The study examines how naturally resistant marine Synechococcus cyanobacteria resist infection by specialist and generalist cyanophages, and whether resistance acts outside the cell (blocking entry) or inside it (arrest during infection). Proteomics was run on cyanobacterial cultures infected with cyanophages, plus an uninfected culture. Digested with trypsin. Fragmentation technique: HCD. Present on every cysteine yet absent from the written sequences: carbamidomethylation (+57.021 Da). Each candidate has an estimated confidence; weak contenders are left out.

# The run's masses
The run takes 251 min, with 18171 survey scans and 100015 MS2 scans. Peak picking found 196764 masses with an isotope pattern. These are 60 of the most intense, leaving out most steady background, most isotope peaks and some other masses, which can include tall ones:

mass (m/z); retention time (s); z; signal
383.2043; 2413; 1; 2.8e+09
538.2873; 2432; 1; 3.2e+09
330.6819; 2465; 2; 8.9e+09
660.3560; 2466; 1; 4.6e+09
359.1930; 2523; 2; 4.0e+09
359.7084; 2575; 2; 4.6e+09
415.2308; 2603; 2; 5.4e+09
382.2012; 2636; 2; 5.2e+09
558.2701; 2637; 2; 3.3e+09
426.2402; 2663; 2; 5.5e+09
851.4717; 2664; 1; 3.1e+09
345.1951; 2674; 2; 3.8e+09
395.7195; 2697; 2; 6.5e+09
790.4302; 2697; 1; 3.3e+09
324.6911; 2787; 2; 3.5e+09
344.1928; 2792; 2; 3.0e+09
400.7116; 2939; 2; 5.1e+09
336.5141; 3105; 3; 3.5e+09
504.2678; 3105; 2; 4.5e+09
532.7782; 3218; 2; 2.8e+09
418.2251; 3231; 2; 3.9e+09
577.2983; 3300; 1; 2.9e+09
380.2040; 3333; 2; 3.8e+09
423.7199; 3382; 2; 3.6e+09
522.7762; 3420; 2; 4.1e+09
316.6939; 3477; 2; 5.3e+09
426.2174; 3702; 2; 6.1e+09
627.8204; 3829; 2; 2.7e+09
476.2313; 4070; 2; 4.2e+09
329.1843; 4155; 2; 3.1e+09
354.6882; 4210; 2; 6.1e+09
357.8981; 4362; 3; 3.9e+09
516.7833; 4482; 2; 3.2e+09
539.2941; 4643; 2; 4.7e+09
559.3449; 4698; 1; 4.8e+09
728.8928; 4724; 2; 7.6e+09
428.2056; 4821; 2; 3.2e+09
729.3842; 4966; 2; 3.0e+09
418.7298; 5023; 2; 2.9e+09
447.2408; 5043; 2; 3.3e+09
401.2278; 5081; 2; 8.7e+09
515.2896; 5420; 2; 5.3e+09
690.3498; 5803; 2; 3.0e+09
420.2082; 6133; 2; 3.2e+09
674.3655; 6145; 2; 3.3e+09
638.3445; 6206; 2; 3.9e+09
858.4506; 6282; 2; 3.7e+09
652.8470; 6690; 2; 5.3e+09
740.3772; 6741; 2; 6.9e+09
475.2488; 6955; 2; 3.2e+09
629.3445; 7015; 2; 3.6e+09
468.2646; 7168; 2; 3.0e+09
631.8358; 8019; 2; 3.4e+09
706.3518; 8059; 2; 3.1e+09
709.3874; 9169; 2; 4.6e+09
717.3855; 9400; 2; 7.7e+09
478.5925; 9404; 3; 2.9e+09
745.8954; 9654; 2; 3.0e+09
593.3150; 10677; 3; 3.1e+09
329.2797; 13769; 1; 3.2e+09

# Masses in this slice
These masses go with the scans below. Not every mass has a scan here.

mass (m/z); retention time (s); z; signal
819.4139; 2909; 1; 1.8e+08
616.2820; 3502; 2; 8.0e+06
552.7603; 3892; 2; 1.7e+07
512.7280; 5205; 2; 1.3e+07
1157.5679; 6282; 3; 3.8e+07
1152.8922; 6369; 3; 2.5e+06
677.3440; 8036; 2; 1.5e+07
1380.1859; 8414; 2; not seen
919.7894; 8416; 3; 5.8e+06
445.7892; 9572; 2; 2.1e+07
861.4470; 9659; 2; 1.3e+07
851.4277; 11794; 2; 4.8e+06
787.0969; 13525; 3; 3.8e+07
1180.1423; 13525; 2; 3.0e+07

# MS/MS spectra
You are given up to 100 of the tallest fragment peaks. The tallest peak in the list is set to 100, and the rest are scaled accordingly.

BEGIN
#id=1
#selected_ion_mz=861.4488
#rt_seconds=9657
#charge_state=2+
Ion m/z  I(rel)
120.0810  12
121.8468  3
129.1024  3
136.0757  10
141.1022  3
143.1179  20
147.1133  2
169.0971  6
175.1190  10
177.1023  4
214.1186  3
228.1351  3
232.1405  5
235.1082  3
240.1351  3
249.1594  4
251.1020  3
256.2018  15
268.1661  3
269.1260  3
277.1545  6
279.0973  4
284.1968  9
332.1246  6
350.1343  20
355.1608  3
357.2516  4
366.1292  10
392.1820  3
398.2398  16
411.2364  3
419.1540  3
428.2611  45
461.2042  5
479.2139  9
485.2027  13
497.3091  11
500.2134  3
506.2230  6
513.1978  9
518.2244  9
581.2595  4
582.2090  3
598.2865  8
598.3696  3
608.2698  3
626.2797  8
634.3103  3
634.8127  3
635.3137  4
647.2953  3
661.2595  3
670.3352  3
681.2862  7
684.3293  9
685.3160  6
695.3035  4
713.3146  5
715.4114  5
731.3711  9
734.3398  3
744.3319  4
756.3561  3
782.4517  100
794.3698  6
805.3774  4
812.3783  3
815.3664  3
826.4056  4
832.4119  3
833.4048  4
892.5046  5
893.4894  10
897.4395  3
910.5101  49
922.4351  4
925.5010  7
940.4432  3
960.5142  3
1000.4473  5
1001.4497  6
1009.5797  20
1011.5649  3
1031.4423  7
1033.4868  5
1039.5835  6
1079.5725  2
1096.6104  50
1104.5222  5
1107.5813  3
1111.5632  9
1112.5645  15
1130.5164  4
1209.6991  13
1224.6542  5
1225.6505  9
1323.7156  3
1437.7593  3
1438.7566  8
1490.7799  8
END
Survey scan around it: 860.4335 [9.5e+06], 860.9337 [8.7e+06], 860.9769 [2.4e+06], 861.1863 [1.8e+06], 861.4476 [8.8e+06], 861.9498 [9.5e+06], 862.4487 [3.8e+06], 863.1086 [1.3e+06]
Match: FSDYLSVQPSGIPVGR
Confidence in the match: 0.99
Also possible: n/a
Explained peaks: 782.4517 y8, 1096.6104 y11, 910.5101 y9, 428.2611 y4, 1009.5797 y10, 350.1343 b3, 1209.6991 y12, 485.2027 a4, 120.0810 imm. F, 366.1292 int(SDY), 175.1190 y1, 136.0757 imm. Y, 893.4894 y9-NH3, 513.1978 b4, 479.2139 int(SDYL), 626.2797 b5, 598.2865 a5, 685.3160 a6, 794.3698 b7-H2O, 332.1246 b3-H2O, 277.1545 int(YL), 232.1405 y2, 713.3146 b6, 892.5046 y9-H2O, 249.1594 int(YL-CO), 695.3035 b6-H2O, 922.4351 b8-H2O, 279.0973 int(DY), 940.4432 b8, 235.1082 b2, 411.2364 y4-NH3, 251.1020 int(DY-CO), 268.1661 int(GIP), 598.3696 y6, 608.2698 b5-H2O, 812.3783 b7, 228.1351 int(VQ), 392.1820 int(DYL)

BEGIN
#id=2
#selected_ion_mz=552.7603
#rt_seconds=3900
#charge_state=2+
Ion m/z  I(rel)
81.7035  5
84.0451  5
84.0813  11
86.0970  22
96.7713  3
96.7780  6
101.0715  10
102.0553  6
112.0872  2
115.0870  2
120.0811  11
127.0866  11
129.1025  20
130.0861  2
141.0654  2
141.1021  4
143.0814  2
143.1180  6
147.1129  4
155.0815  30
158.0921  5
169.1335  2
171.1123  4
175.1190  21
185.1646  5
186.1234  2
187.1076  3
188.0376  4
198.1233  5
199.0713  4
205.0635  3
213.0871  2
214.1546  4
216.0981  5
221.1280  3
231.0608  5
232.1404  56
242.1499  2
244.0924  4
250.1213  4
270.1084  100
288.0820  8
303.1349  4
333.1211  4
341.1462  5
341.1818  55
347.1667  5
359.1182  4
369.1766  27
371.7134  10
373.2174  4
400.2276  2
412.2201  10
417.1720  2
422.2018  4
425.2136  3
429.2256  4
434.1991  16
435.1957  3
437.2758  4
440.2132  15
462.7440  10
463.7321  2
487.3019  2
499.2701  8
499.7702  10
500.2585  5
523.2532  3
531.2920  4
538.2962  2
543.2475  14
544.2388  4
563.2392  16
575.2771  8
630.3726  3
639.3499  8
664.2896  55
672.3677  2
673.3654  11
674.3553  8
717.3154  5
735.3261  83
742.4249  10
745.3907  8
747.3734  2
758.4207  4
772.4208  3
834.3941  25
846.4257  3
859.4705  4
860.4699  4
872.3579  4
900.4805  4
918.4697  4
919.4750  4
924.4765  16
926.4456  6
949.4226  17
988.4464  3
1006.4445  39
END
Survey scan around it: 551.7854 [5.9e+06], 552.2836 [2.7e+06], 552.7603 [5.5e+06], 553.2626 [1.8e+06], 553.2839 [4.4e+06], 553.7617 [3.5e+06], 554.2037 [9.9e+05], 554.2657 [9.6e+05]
Match: DDGAAVEVGDR via the M+1 peak
Confidence in the match: 0.60
Also possible: none of these, probability 0.40
Explained peaks: 175.1190 y1, 543.2475 prec-H2O²⁺, 575.2771 y5, 288.0820 b3, 102.0553 imm. E, 347.1667 y3, 84.0451 imm. E-H2O, 231.0608 b2, 158.0921 y1-NH3, 359.1182 b4, 112.0872 imm. R-NH3

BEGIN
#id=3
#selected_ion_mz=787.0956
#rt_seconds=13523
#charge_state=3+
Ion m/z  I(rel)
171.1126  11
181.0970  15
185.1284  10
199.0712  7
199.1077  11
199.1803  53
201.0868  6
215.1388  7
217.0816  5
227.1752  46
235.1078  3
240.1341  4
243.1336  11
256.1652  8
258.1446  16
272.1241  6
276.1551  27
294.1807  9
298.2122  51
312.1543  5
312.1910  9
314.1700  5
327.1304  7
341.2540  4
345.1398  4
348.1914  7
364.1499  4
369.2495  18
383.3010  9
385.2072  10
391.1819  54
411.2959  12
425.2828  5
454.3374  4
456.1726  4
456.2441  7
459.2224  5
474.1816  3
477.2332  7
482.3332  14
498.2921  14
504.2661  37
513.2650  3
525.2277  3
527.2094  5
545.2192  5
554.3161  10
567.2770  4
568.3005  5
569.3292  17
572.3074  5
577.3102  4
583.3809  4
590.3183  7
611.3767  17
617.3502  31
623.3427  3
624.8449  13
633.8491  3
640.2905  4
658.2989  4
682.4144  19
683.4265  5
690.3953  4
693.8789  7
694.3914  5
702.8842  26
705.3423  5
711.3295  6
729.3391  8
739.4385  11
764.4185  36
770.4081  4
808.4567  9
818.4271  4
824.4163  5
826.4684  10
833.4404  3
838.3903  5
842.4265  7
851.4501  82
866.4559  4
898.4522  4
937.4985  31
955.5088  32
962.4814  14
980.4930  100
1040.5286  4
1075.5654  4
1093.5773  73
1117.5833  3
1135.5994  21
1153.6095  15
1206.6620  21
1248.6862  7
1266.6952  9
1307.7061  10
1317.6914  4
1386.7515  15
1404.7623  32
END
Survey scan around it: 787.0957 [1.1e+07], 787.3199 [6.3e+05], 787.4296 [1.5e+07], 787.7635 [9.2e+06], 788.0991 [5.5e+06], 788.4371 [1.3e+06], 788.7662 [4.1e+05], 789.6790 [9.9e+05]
Match: LIALAEAGSEPTLLESFLIDEK
Confidence in the match: 0.99
Also possible: n/a
Explained peaks: 980.4930 y8, 851.4501 y7, 1093.5773 y9, 391.1819 y3, 199.1803 a2, 298.2122 b3, 227.1752 b2, 504.2661 y4, 764.4185 y6, 1404.7623 y12, 955.5088 b10, 617.3502 y5, 937.4985 b10-H2O, 276.1551 y2, 702.8842 y12²⁺, 1135.5994 b12-H2O, 1206.6620 y10, 682.4144 b7, 369.2495 int(IALA), 611.3767 b6, 258.1446 y2-H2O, 1153.6095 b12, 181.0970 int(PT-H2O), 1386.7515 y12-H2O, 482.3332 b5, 962.4814 y8-H2O, 411.2959 b4, 739.4385 b8, 171.1126 int(PT-CO), 243.1336 int(LE), 199.1077 int(PT), 826.4684 b9, 1307.7061 y11, 185.1284 int(IA), 385.2072 int(ALAE), 554.3161 int(PTLLE), 294.1807 int(PTL-H2O), 1266.6952 b13, 383.3010 a4, 312.1910 int(PTL), 808.4567 b9-H2O, 256.1652 int(ALA), 199.0712 int(SE-H2O), 1248.6862 b13-H2O, 215.1388 int(TL), 348.1914 int(SFL), 693.8789 y12-H2O²⁺, 477.2332 int(LESF), 201.0868 int(AE), 272.1241 int(AEA), 314.1700 int(LAE), 217.0816 int(SE), 454.3374 a5, 1075.5654 y9-H2O, 583.3809 a6, 345.1398 int(EAGS), 364.1499 int(ESF), 833.4404 y7-H2O, 235.1078 int(SF)

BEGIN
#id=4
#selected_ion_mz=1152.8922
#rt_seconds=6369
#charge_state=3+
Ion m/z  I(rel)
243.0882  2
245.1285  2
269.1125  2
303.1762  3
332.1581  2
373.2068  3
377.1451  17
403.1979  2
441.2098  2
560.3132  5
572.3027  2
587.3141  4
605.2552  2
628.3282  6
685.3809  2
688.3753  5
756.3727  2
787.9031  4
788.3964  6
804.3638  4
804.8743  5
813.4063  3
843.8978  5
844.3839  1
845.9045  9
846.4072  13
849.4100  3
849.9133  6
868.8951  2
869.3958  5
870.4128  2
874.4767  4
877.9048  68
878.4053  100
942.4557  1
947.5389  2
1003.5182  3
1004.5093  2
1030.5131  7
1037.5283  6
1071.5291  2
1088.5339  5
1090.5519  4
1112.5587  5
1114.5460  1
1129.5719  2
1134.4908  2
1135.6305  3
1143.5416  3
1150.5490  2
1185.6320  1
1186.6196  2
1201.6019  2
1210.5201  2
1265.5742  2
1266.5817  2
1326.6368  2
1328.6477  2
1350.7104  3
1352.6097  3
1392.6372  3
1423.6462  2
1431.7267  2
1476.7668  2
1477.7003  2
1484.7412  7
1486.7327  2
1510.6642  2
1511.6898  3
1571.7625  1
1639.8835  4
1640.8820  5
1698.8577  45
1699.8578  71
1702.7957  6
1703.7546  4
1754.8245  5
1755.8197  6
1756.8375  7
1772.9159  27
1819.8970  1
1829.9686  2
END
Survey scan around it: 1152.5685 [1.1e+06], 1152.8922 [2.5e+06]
Match: MKS(fo)VITTVVGAADSASRFPSASDM(ox)ESVQGSIQR
Confidence in the match: 0.20
Also possible: MK(fo)SVITTVVGAADSASRFPSASDM(ox)ESVQGSIQR, probability 0.05; none of these, probability 0.75
Explained peaks (first sequence): 878.4053 y16²⁺ isotope, 877.9048 y16²⁺, 846.4072 y16-CH4SO²⁺ isotope, 845.9045 y16-CH4SO²⁺, 1756.8375 y16 2nd isotope, 1755.8197 y16 isotope, 560.3132 y5, 869.3958 y16-NH3²⁺, 688.3753 b6, 1754.8245 y16, 804.3638 y15²⁺, 874.4767 y8, 587.3141 b5, 1352.6097 y12, 303.1762 y2, 1003.5182 y9, 868.8951 y16-H2O²⁺, 1326.6368 b26-H2O²⁺, 1266.5817 y11 isotope, 1510.6642 y14, 1477.7003 b29²⁺, 403.1979 int(FPSA), 1150.5490 y10, 1265.5742 y11, 1423.6462 y13, 332.1581 int(FPS)

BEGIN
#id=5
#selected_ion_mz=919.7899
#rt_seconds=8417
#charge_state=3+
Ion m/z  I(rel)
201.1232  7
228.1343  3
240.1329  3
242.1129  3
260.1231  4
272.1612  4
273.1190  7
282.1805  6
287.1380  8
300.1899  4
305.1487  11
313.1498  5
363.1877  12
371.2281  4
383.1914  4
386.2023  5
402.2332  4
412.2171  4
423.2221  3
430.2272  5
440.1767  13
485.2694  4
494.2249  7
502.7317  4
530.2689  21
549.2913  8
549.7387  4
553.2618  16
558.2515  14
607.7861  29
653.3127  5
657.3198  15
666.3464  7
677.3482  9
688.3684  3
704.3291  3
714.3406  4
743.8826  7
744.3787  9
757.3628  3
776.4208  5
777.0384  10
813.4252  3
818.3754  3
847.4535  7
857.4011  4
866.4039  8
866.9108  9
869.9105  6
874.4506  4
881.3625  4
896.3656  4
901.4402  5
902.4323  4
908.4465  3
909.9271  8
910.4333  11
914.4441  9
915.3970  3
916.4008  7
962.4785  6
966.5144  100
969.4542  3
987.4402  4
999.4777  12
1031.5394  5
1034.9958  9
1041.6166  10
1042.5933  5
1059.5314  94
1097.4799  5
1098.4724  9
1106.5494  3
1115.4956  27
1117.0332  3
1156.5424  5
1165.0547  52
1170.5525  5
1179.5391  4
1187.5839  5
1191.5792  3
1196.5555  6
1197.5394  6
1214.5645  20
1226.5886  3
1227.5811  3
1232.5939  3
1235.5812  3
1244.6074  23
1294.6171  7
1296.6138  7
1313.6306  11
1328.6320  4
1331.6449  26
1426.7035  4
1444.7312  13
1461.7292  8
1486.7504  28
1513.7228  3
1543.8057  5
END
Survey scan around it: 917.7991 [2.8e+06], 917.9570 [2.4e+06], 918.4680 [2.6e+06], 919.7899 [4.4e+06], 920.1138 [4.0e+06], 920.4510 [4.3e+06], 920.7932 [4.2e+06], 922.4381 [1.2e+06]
Match: VSIANDNSDAQVVISGQPDAVQSVSEK
Confidence in the match: 0.99
Also possible: n/a
Explained peaks: 1059.5314 y10, 1115.4956 b11, 1331.6449 y13, 1244.6074 y12, 530.2689 y10²⁺, 1214.5645 b12, 657.3198 y13-H2O²⁺, 1444.7312 y14, 363.1877 y3, 1313.6306 b13, 677.3482 y6, 1098.4724 b11-NH3, 549.2913 y5, 273.1190 int(SGQ), 847.4535 y8, 1296.6138 b13-NH3, 916.4008 b9, 201.1232 int(SI), 1196.5555 b12-H2O, 282.1805 b3-H2O, 1197.5394 b12-NH3, 962.4785 y9, 776.4208 y7, 386.2023 int(SIAN), 1543.8057 y15, 1097.4799 b11-H2O, 1170.5525 y11-NH3, 1187.5839 y11, 300.1899 b3, 714.3406 b7, 272.1612 int(SIA), 485.2694 b5, 383.1914 int(PDAV), 987.4402 b10, 371.2281 b4, 1426.7035 b14, 813.4252 y16-NH3²⁺, 228.1343 int(QV), 1227.5811 y12-NH3, 1226.5886 y12-H2O

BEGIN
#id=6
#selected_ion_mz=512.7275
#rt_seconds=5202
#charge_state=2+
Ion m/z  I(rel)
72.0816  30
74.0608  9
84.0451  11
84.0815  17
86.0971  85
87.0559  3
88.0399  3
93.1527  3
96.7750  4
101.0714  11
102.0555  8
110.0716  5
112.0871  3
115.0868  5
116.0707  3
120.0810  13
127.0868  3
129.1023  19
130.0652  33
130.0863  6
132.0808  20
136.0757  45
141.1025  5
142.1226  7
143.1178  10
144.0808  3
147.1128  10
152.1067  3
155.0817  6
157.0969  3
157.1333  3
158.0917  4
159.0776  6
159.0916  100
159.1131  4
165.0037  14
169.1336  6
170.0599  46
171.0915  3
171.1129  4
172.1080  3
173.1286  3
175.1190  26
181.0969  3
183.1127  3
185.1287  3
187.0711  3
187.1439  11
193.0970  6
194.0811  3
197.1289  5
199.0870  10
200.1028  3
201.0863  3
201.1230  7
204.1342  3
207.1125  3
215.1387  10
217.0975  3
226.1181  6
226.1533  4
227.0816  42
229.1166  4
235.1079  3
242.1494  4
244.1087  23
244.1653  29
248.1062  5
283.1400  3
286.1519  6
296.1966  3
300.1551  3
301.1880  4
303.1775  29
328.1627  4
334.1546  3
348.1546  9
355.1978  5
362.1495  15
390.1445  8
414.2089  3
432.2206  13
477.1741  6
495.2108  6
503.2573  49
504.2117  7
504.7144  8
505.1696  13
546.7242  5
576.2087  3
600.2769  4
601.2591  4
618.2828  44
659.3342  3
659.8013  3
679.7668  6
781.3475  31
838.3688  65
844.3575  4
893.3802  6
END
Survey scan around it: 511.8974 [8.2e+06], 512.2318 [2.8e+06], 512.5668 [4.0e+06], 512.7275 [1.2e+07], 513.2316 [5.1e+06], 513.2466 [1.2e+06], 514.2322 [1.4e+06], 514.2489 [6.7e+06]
Match: WGYDAEQR
Confidence in the match: 0.99
Also possible: n/a
Explained peaks: 159.0916 imm. W, 838.3688 y7, 503.2573 y4, 136.0757 imm. Y, 618.2828 y5, 781.3475 y6, 303.1775 y2, 175.1190 y1, 244.1087 b2, 432.2206 y3, 101.0714 imm. Q, 84.0451 imm. E-H2O, 102.0555 imm. E, 504.7144 prec-NH3²⁺ isotope, 504.2117 prec-NH3²⁺, 286.1519 y2-NH3, 158.0917 y1-NH3, 600.2769 y5-H2O, 601.2591 y5-NH3, 112.0871 imm. R-NH3, 414.2089 y3-H2O, 88.0399 imm. D

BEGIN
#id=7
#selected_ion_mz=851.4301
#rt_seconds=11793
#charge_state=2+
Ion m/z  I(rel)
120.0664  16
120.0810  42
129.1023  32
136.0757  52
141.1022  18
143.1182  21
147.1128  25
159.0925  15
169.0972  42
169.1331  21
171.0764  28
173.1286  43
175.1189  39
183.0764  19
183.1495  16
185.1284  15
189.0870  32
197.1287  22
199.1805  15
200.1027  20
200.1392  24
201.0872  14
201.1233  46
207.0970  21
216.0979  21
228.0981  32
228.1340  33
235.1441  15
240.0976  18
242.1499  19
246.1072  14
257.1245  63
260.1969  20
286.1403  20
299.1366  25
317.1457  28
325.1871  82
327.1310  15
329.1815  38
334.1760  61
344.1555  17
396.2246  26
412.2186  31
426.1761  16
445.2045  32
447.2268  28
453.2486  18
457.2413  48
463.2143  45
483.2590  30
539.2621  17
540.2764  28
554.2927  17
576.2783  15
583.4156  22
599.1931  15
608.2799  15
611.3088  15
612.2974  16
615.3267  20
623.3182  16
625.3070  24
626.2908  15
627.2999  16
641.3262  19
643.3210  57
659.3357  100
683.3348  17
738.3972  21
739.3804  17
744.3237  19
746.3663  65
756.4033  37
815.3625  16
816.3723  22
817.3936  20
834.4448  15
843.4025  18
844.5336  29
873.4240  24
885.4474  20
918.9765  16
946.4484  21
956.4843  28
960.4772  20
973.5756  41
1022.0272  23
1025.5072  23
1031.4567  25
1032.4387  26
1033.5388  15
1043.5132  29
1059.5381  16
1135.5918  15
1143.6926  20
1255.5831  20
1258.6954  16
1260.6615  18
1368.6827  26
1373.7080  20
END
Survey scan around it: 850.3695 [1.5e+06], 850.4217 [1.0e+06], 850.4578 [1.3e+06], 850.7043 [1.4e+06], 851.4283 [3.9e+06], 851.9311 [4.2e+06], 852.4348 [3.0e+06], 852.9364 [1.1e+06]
Match: SLQQWLEASPVQAGST
Confidence in the match: 0.99
Also possible: n/a
Explained peaks: 659.3357 y7, 325.1871 int(PVQ), 746.3663 y8, 257.1245 int(QAG), 643.3210 b5, 457.2413 b4, 201.1233 b2, 463.2143 y5, 173.1286 a2, 329.1815 b3, 756.4033 b6, 189.0870 y2-H2O, 445.2045 y5-H2O, 412.2186 int(SPVQ), 1043.5132 b9, 317.1457 y4-H2O, 956.4843 b8, 540.2764 int(PVQAGS), 396.2246 int(PVQA), 625.3070 b5-H2O, 1025.5072 b9-H2O, 946.4484 y10, 207.0970 y2, 216.0979 int(AGS), 738.3972 b6-H2O, 615.3267 a5, 885.4474 b7, 641.3262 y7-H2O, 453.2486 int(PVQAG), 739.3804 b6-NH3, 344.1555 int(QAGS), 120.0664 y1, 1059.5381 y11, 159.0925 imm. W, 626.2908 b5-NH3, 246.1072 y3-H2O

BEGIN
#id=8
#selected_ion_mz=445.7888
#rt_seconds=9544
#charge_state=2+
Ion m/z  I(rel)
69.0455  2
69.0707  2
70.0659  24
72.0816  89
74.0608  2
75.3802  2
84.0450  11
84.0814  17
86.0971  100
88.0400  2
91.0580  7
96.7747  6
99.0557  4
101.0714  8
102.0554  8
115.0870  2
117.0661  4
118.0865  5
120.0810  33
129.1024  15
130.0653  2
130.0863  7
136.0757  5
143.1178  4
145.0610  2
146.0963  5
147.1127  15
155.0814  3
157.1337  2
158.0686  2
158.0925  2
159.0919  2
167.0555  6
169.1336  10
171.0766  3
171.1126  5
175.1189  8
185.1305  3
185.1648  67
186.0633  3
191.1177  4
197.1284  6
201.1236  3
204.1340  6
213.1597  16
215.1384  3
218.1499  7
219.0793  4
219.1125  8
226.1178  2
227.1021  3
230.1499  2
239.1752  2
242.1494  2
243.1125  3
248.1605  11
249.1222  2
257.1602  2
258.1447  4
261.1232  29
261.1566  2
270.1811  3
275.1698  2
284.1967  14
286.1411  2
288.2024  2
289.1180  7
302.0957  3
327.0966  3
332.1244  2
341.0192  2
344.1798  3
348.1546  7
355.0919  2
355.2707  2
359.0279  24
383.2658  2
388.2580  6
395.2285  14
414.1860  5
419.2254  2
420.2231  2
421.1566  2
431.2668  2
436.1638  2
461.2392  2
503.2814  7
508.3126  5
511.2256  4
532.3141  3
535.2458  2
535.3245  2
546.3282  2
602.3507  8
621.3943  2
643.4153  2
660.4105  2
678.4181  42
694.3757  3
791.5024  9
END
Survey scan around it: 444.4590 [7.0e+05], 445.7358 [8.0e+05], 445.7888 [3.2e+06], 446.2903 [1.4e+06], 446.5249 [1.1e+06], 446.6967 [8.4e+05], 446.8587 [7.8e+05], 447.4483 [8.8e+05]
Match: VLGLIFTK
Confidence in the match: 0.99
Also possible: n/a
Explained peaks: 86.0971 imm. L/I, 72.0816 imm. V, 185.1648 a2, 678.4181 y6, 120.0810 imm. F, 84.0814 imm. K-NH3, 213.1597 b2, 129.1024 y1-H2O, 147.1127 y1, 395.2285 y3, 284.1967 int(LGL), 248.1605 y2, 791.5024 y7, 130.0863 y1-NH3, 171.1126 int(LG), 508.3126 y4, 143.1178 int(LG-CO), 270.1811 b3, 431.2668 int(GLIF), 621.3943 y5, 643.4153 b6, 230.1499 y2-H2O, 249.1222 int(FT), 383.2658 b4, 355.2707 a4, 74.0608 imm. T, 660.4105 y6-H2O

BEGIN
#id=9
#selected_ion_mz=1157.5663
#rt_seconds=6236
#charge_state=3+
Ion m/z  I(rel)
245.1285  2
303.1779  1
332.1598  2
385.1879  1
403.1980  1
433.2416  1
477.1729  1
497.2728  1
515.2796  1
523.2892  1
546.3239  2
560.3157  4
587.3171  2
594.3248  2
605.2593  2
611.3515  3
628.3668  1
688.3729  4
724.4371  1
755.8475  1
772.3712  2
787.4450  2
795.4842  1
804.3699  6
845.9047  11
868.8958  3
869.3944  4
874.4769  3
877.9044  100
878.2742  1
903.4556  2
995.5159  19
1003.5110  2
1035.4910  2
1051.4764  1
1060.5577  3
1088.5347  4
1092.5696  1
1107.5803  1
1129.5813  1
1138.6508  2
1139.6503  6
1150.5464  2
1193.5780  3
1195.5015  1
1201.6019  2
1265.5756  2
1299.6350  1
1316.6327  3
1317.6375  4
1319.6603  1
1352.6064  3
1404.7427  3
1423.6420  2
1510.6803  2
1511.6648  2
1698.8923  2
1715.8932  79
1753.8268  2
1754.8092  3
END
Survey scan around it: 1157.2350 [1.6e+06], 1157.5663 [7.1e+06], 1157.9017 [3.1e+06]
Match: (ac)-MKSVITTVVGAADSASRFPSASDM(ox)ESVQGSIQR
Confidence in the match: 0.75
Also possible: MK(ac)SVITTVVGAADSASRFPSASDM(ox)ESVQGSIQR, probability 0.10
Explained peaks (first sequence): 877.9044 y16²⁺, 845.9047 y16-CH4SO²⁺, 804.3699 y15²⁺, 560.3157 y5, 688.3729 y6, 869.3944 y16-NH3²⁺, 868.8958 y16-H2O²⁺, 1352.6064 y12, 874.4769 y8, 1754.8092 y16, 1510.6803 y14, 1150.5464 y10, 1003.5110 y9, 772.3712 y15-CH4SO²⁺, 332.1598 int(FPS), 245.1285 int(FP), 1698.8923 b17-H2O, 1423.6420 y13, 787.4450 y7, 1265.5756 y11, 303.1779 y2, 403.1980 int(FPSA), 755.8475 y14²⁺

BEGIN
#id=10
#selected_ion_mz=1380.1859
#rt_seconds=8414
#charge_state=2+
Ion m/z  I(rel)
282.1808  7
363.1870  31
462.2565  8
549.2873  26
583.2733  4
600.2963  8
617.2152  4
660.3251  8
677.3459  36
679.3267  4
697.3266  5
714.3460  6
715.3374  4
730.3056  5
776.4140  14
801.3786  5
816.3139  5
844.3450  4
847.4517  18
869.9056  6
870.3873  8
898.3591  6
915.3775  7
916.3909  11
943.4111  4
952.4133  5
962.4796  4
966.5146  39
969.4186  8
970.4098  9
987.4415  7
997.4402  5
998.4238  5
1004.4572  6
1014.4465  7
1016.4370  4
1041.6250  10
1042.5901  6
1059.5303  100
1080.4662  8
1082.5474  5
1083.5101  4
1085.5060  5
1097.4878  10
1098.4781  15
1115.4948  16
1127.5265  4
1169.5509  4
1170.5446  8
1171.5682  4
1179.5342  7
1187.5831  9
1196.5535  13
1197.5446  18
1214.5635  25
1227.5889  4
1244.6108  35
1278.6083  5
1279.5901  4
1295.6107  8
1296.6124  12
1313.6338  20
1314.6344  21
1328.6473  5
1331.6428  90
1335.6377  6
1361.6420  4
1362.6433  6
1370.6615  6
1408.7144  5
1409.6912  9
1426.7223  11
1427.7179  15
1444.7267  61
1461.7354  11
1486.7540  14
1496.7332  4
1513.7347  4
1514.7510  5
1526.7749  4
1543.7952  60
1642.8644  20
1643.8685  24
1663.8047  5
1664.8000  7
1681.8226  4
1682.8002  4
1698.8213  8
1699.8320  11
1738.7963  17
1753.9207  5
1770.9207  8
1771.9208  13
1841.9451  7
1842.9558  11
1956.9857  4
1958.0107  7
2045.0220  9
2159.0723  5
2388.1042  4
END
Match: VSIANDNSDAQVVISGQPDAVQSVSEK via the M+2 peak
Confidence in the match: 0.99
Also possible: n/a
Explained peaks: 1059.5303 y10, 1331.6428 y13, 1444.7267 y14, 1543.7952 y15, 677.3459 y6, 1244.6108 y12, 363.1870 y3, 549.2873 y5, 1214.5635 b12, 1643.8685 y16 isotope, 1314.6344 b13 isotope, 1642.8644 y16, 1313.6338 b13, 847.4517 y8, 1197.5446 b12-NH3, 1115.4948 b11, 1098.4781 b11-NH3, 1427.7179 b14 isotope, 776.4140 y7, 1771.9208 y17 isotope, 1196.5535 b12-H2O, 1296.6124 b13-NH3, 1842.9558 y18 isotope, 1699.8320 b17 isotope, 1426.7223 b14, 1097.4878 b11-H2O, 1187.5831 y11, 970.4098 b10-NH3, 1409.6912 b14-NH3, 969.4186 b10-H2O, 462.2565 y4, 600.2963 b6, 1698.8213 b17, 1295.6107 b13-H2O, 660.3251 y6-NH3, 1770.9207 y17, 987.4415 b10, 1841.9451 y18, 282.1808 b3-H2O, 1370.6615 prec-NH3²⁺, 714.3460 b7, 1408.7144 b14-H2O, 801.3786 b8, 1514.7510 b15 isotope, 962.4796 y9, 1513.7347 b15, 583.2733 b6-NH3, 1227.5889 y12-NH3, 1526.7749 y15-NH3, 1956.9857 y19, 1496.7332 b15-NH3

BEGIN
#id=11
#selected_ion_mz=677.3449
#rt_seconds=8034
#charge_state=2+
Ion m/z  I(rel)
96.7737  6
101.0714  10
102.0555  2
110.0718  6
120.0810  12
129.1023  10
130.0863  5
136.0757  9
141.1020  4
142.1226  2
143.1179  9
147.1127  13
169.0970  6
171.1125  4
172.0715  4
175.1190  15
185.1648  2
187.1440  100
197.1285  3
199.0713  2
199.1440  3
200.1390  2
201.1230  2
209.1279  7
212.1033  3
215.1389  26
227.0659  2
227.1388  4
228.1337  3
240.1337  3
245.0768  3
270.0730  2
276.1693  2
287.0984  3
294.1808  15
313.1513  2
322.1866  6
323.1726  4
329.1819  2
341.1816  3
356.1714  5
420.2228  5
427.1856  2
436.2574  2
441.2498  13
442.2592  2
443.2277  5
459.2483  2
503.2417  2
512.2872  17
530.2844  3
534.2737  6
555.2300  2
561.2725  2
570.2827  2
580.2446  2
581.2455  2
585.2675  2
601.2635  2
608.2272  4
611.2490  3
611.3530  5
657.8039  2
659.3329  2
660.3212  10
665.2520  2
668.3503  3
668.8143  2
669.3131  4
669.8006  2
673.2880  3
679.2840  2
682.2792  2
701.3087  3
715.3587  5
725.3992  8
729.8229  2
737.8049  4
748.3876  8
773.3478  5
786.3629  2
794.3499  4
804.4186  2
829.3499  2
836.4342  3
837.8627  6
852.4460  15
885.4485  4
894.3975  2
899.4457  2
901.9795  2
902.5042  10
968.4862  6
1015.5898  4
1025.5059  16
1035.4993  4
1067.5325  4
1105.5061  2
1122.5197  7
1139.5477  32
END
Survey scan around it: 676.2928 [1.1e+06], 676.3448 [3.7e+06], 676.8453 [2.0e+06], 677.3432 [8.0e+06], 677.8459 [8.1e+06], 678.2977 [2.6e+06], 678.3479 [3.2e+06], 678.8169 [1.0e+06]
Match: TLNGDQNVAFFK
Confidence in the match: 0.99
Also possible: n/a
Explained peaks: 187.1440 a2, 1139.5477 y10, 215.1389 b2, 512.2872 y4, 1025.5059 y9, 294.1808 y2, 441.2498 y3, 147.1127 y1, 120.0810 imm. F, 101.0714 imm. Q, 129.1023 y1-H2O, 143.1179 int(VA-CO), 725.3992 y6, 1122.5197 y10-NH3, 968.4862 y8, 611.3530 y5, 130.0863 y1-NH3, 171.1125 int(VA), 172.0715 int(NG), 836.4342 y7-NH3, 228.1337 int(LN), 287.0984 int(NGD), 197.1285 b2-H2O, 200.1390 int(LN-CO), 570.2827 y10²⁺, 276.1693 y2-H2O, 561.2725 y10-H2O²⁺, 329.1819 b3

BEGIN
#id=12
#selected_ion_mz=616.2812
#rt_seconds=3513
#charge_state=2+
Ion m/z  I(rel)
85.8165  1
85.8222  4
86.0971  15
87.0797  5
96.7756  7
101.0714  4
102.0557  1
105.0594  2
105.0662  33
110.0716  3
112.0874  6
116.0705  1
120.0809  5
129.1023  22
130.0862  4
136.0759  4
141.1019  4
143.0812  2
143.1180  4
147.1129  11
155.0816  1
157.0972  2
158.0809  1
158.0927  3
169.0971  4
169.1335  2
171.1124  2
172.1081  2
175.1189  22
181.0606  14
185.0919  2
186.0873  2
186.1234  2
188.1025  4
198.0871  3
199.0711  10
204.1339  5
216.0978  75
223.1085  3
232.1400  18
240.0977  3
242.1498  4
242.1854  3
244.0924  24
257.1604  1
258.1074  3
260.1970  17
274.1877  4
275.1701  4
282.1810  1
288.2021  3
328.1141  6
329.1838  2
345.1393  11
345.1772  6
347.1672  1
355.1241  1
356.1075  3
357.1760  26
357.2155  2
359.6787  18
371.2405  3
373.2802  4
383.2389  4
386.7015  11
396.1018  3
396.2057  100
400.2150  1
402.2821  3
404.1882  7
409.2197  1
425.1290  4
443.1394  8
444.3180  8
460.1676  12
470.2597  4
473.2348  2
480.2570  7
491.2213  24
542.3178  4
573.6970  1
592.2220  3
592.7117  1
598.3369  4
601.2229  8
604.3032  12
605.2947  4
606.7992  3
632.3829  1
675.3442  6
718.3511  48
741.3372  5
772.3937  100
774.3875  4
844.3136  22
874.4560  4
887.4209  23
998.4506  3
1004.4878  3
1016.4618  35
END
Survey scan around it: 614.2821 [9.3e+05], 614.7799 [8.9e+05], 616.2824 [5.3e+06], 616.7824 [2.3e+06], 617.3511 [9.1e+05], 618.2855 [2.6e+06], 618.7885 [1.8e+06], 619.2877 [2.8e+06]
Match: SQEDPALSGDGR
Confidence in the match: 0.99
Also possible: n/a
Explained peaks: 772.3937 y8, 216.0978 b2, 1016.4618 y10, 491.2213 y5, 887.4209 y9, 175.1189 y1, 232.1400 y2, 86.0971 imm. L/I, 604.3032 y6, 460.1676 b4, 345.1393 b3, 386.7015 y8²⁺, 199.0711 b2-NH3, 443.1394 b4-NH3, 404.1882 y4, 112.0874 imm. R-NH3, 675.3442 y7, 328.1141 b3-NH3, 741.3372 b7, 101.0714 imm. Q, 188.1025 a2, 141.1019 int(PA-CO), 169.0971 int(PA), 240.0977 int(QE-H2O), 198.0871 b2-H2O, 998.4506 y10-H2O, 258.1074 int(QE), 158.0927 y1-NH3, 329.1838 int(ALSG), 102.0557 imm. E, 347.1672 y3, 282.1810 int(PAL)

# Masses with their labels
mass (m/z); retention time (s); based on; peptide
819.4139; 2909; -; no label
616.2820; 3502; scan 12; SQEDPALSGDGR
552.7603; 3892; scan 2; DDGAAVEVGDR via the M+1 peak (uncertain)
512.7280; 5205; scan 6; WGYDAEQR
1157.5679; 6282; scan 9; (ac)-MKSVITTVVGAADSASRFPSASDM(ox)ESVQGSIQR (site uncertain)
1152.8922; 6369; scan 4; MKS(fo)VITTVVGAADSASRFPSASDM(ox)ESVQGSIQR (only a guess)
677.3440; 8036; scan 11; TLNGDQNVAFFK
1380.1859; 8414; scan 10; VSIANDNSDAQVVISGQPDAVQSVSEK via the M+2 peak
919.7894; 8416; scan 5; VSIANDNSDAQVVISGQPDAVQSVSEK
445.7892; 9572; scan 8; VLGLIFTK
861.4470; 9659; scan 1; FSDYLSVQPSGIPVGR
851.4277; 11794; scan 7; SLQQWLEASPVQAGST
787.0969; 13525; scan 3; LIALAEAGSEPTLLESFLIDEK
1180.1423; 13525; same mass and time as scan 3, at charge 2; LIALAEAGSEPTLLESFLIDEK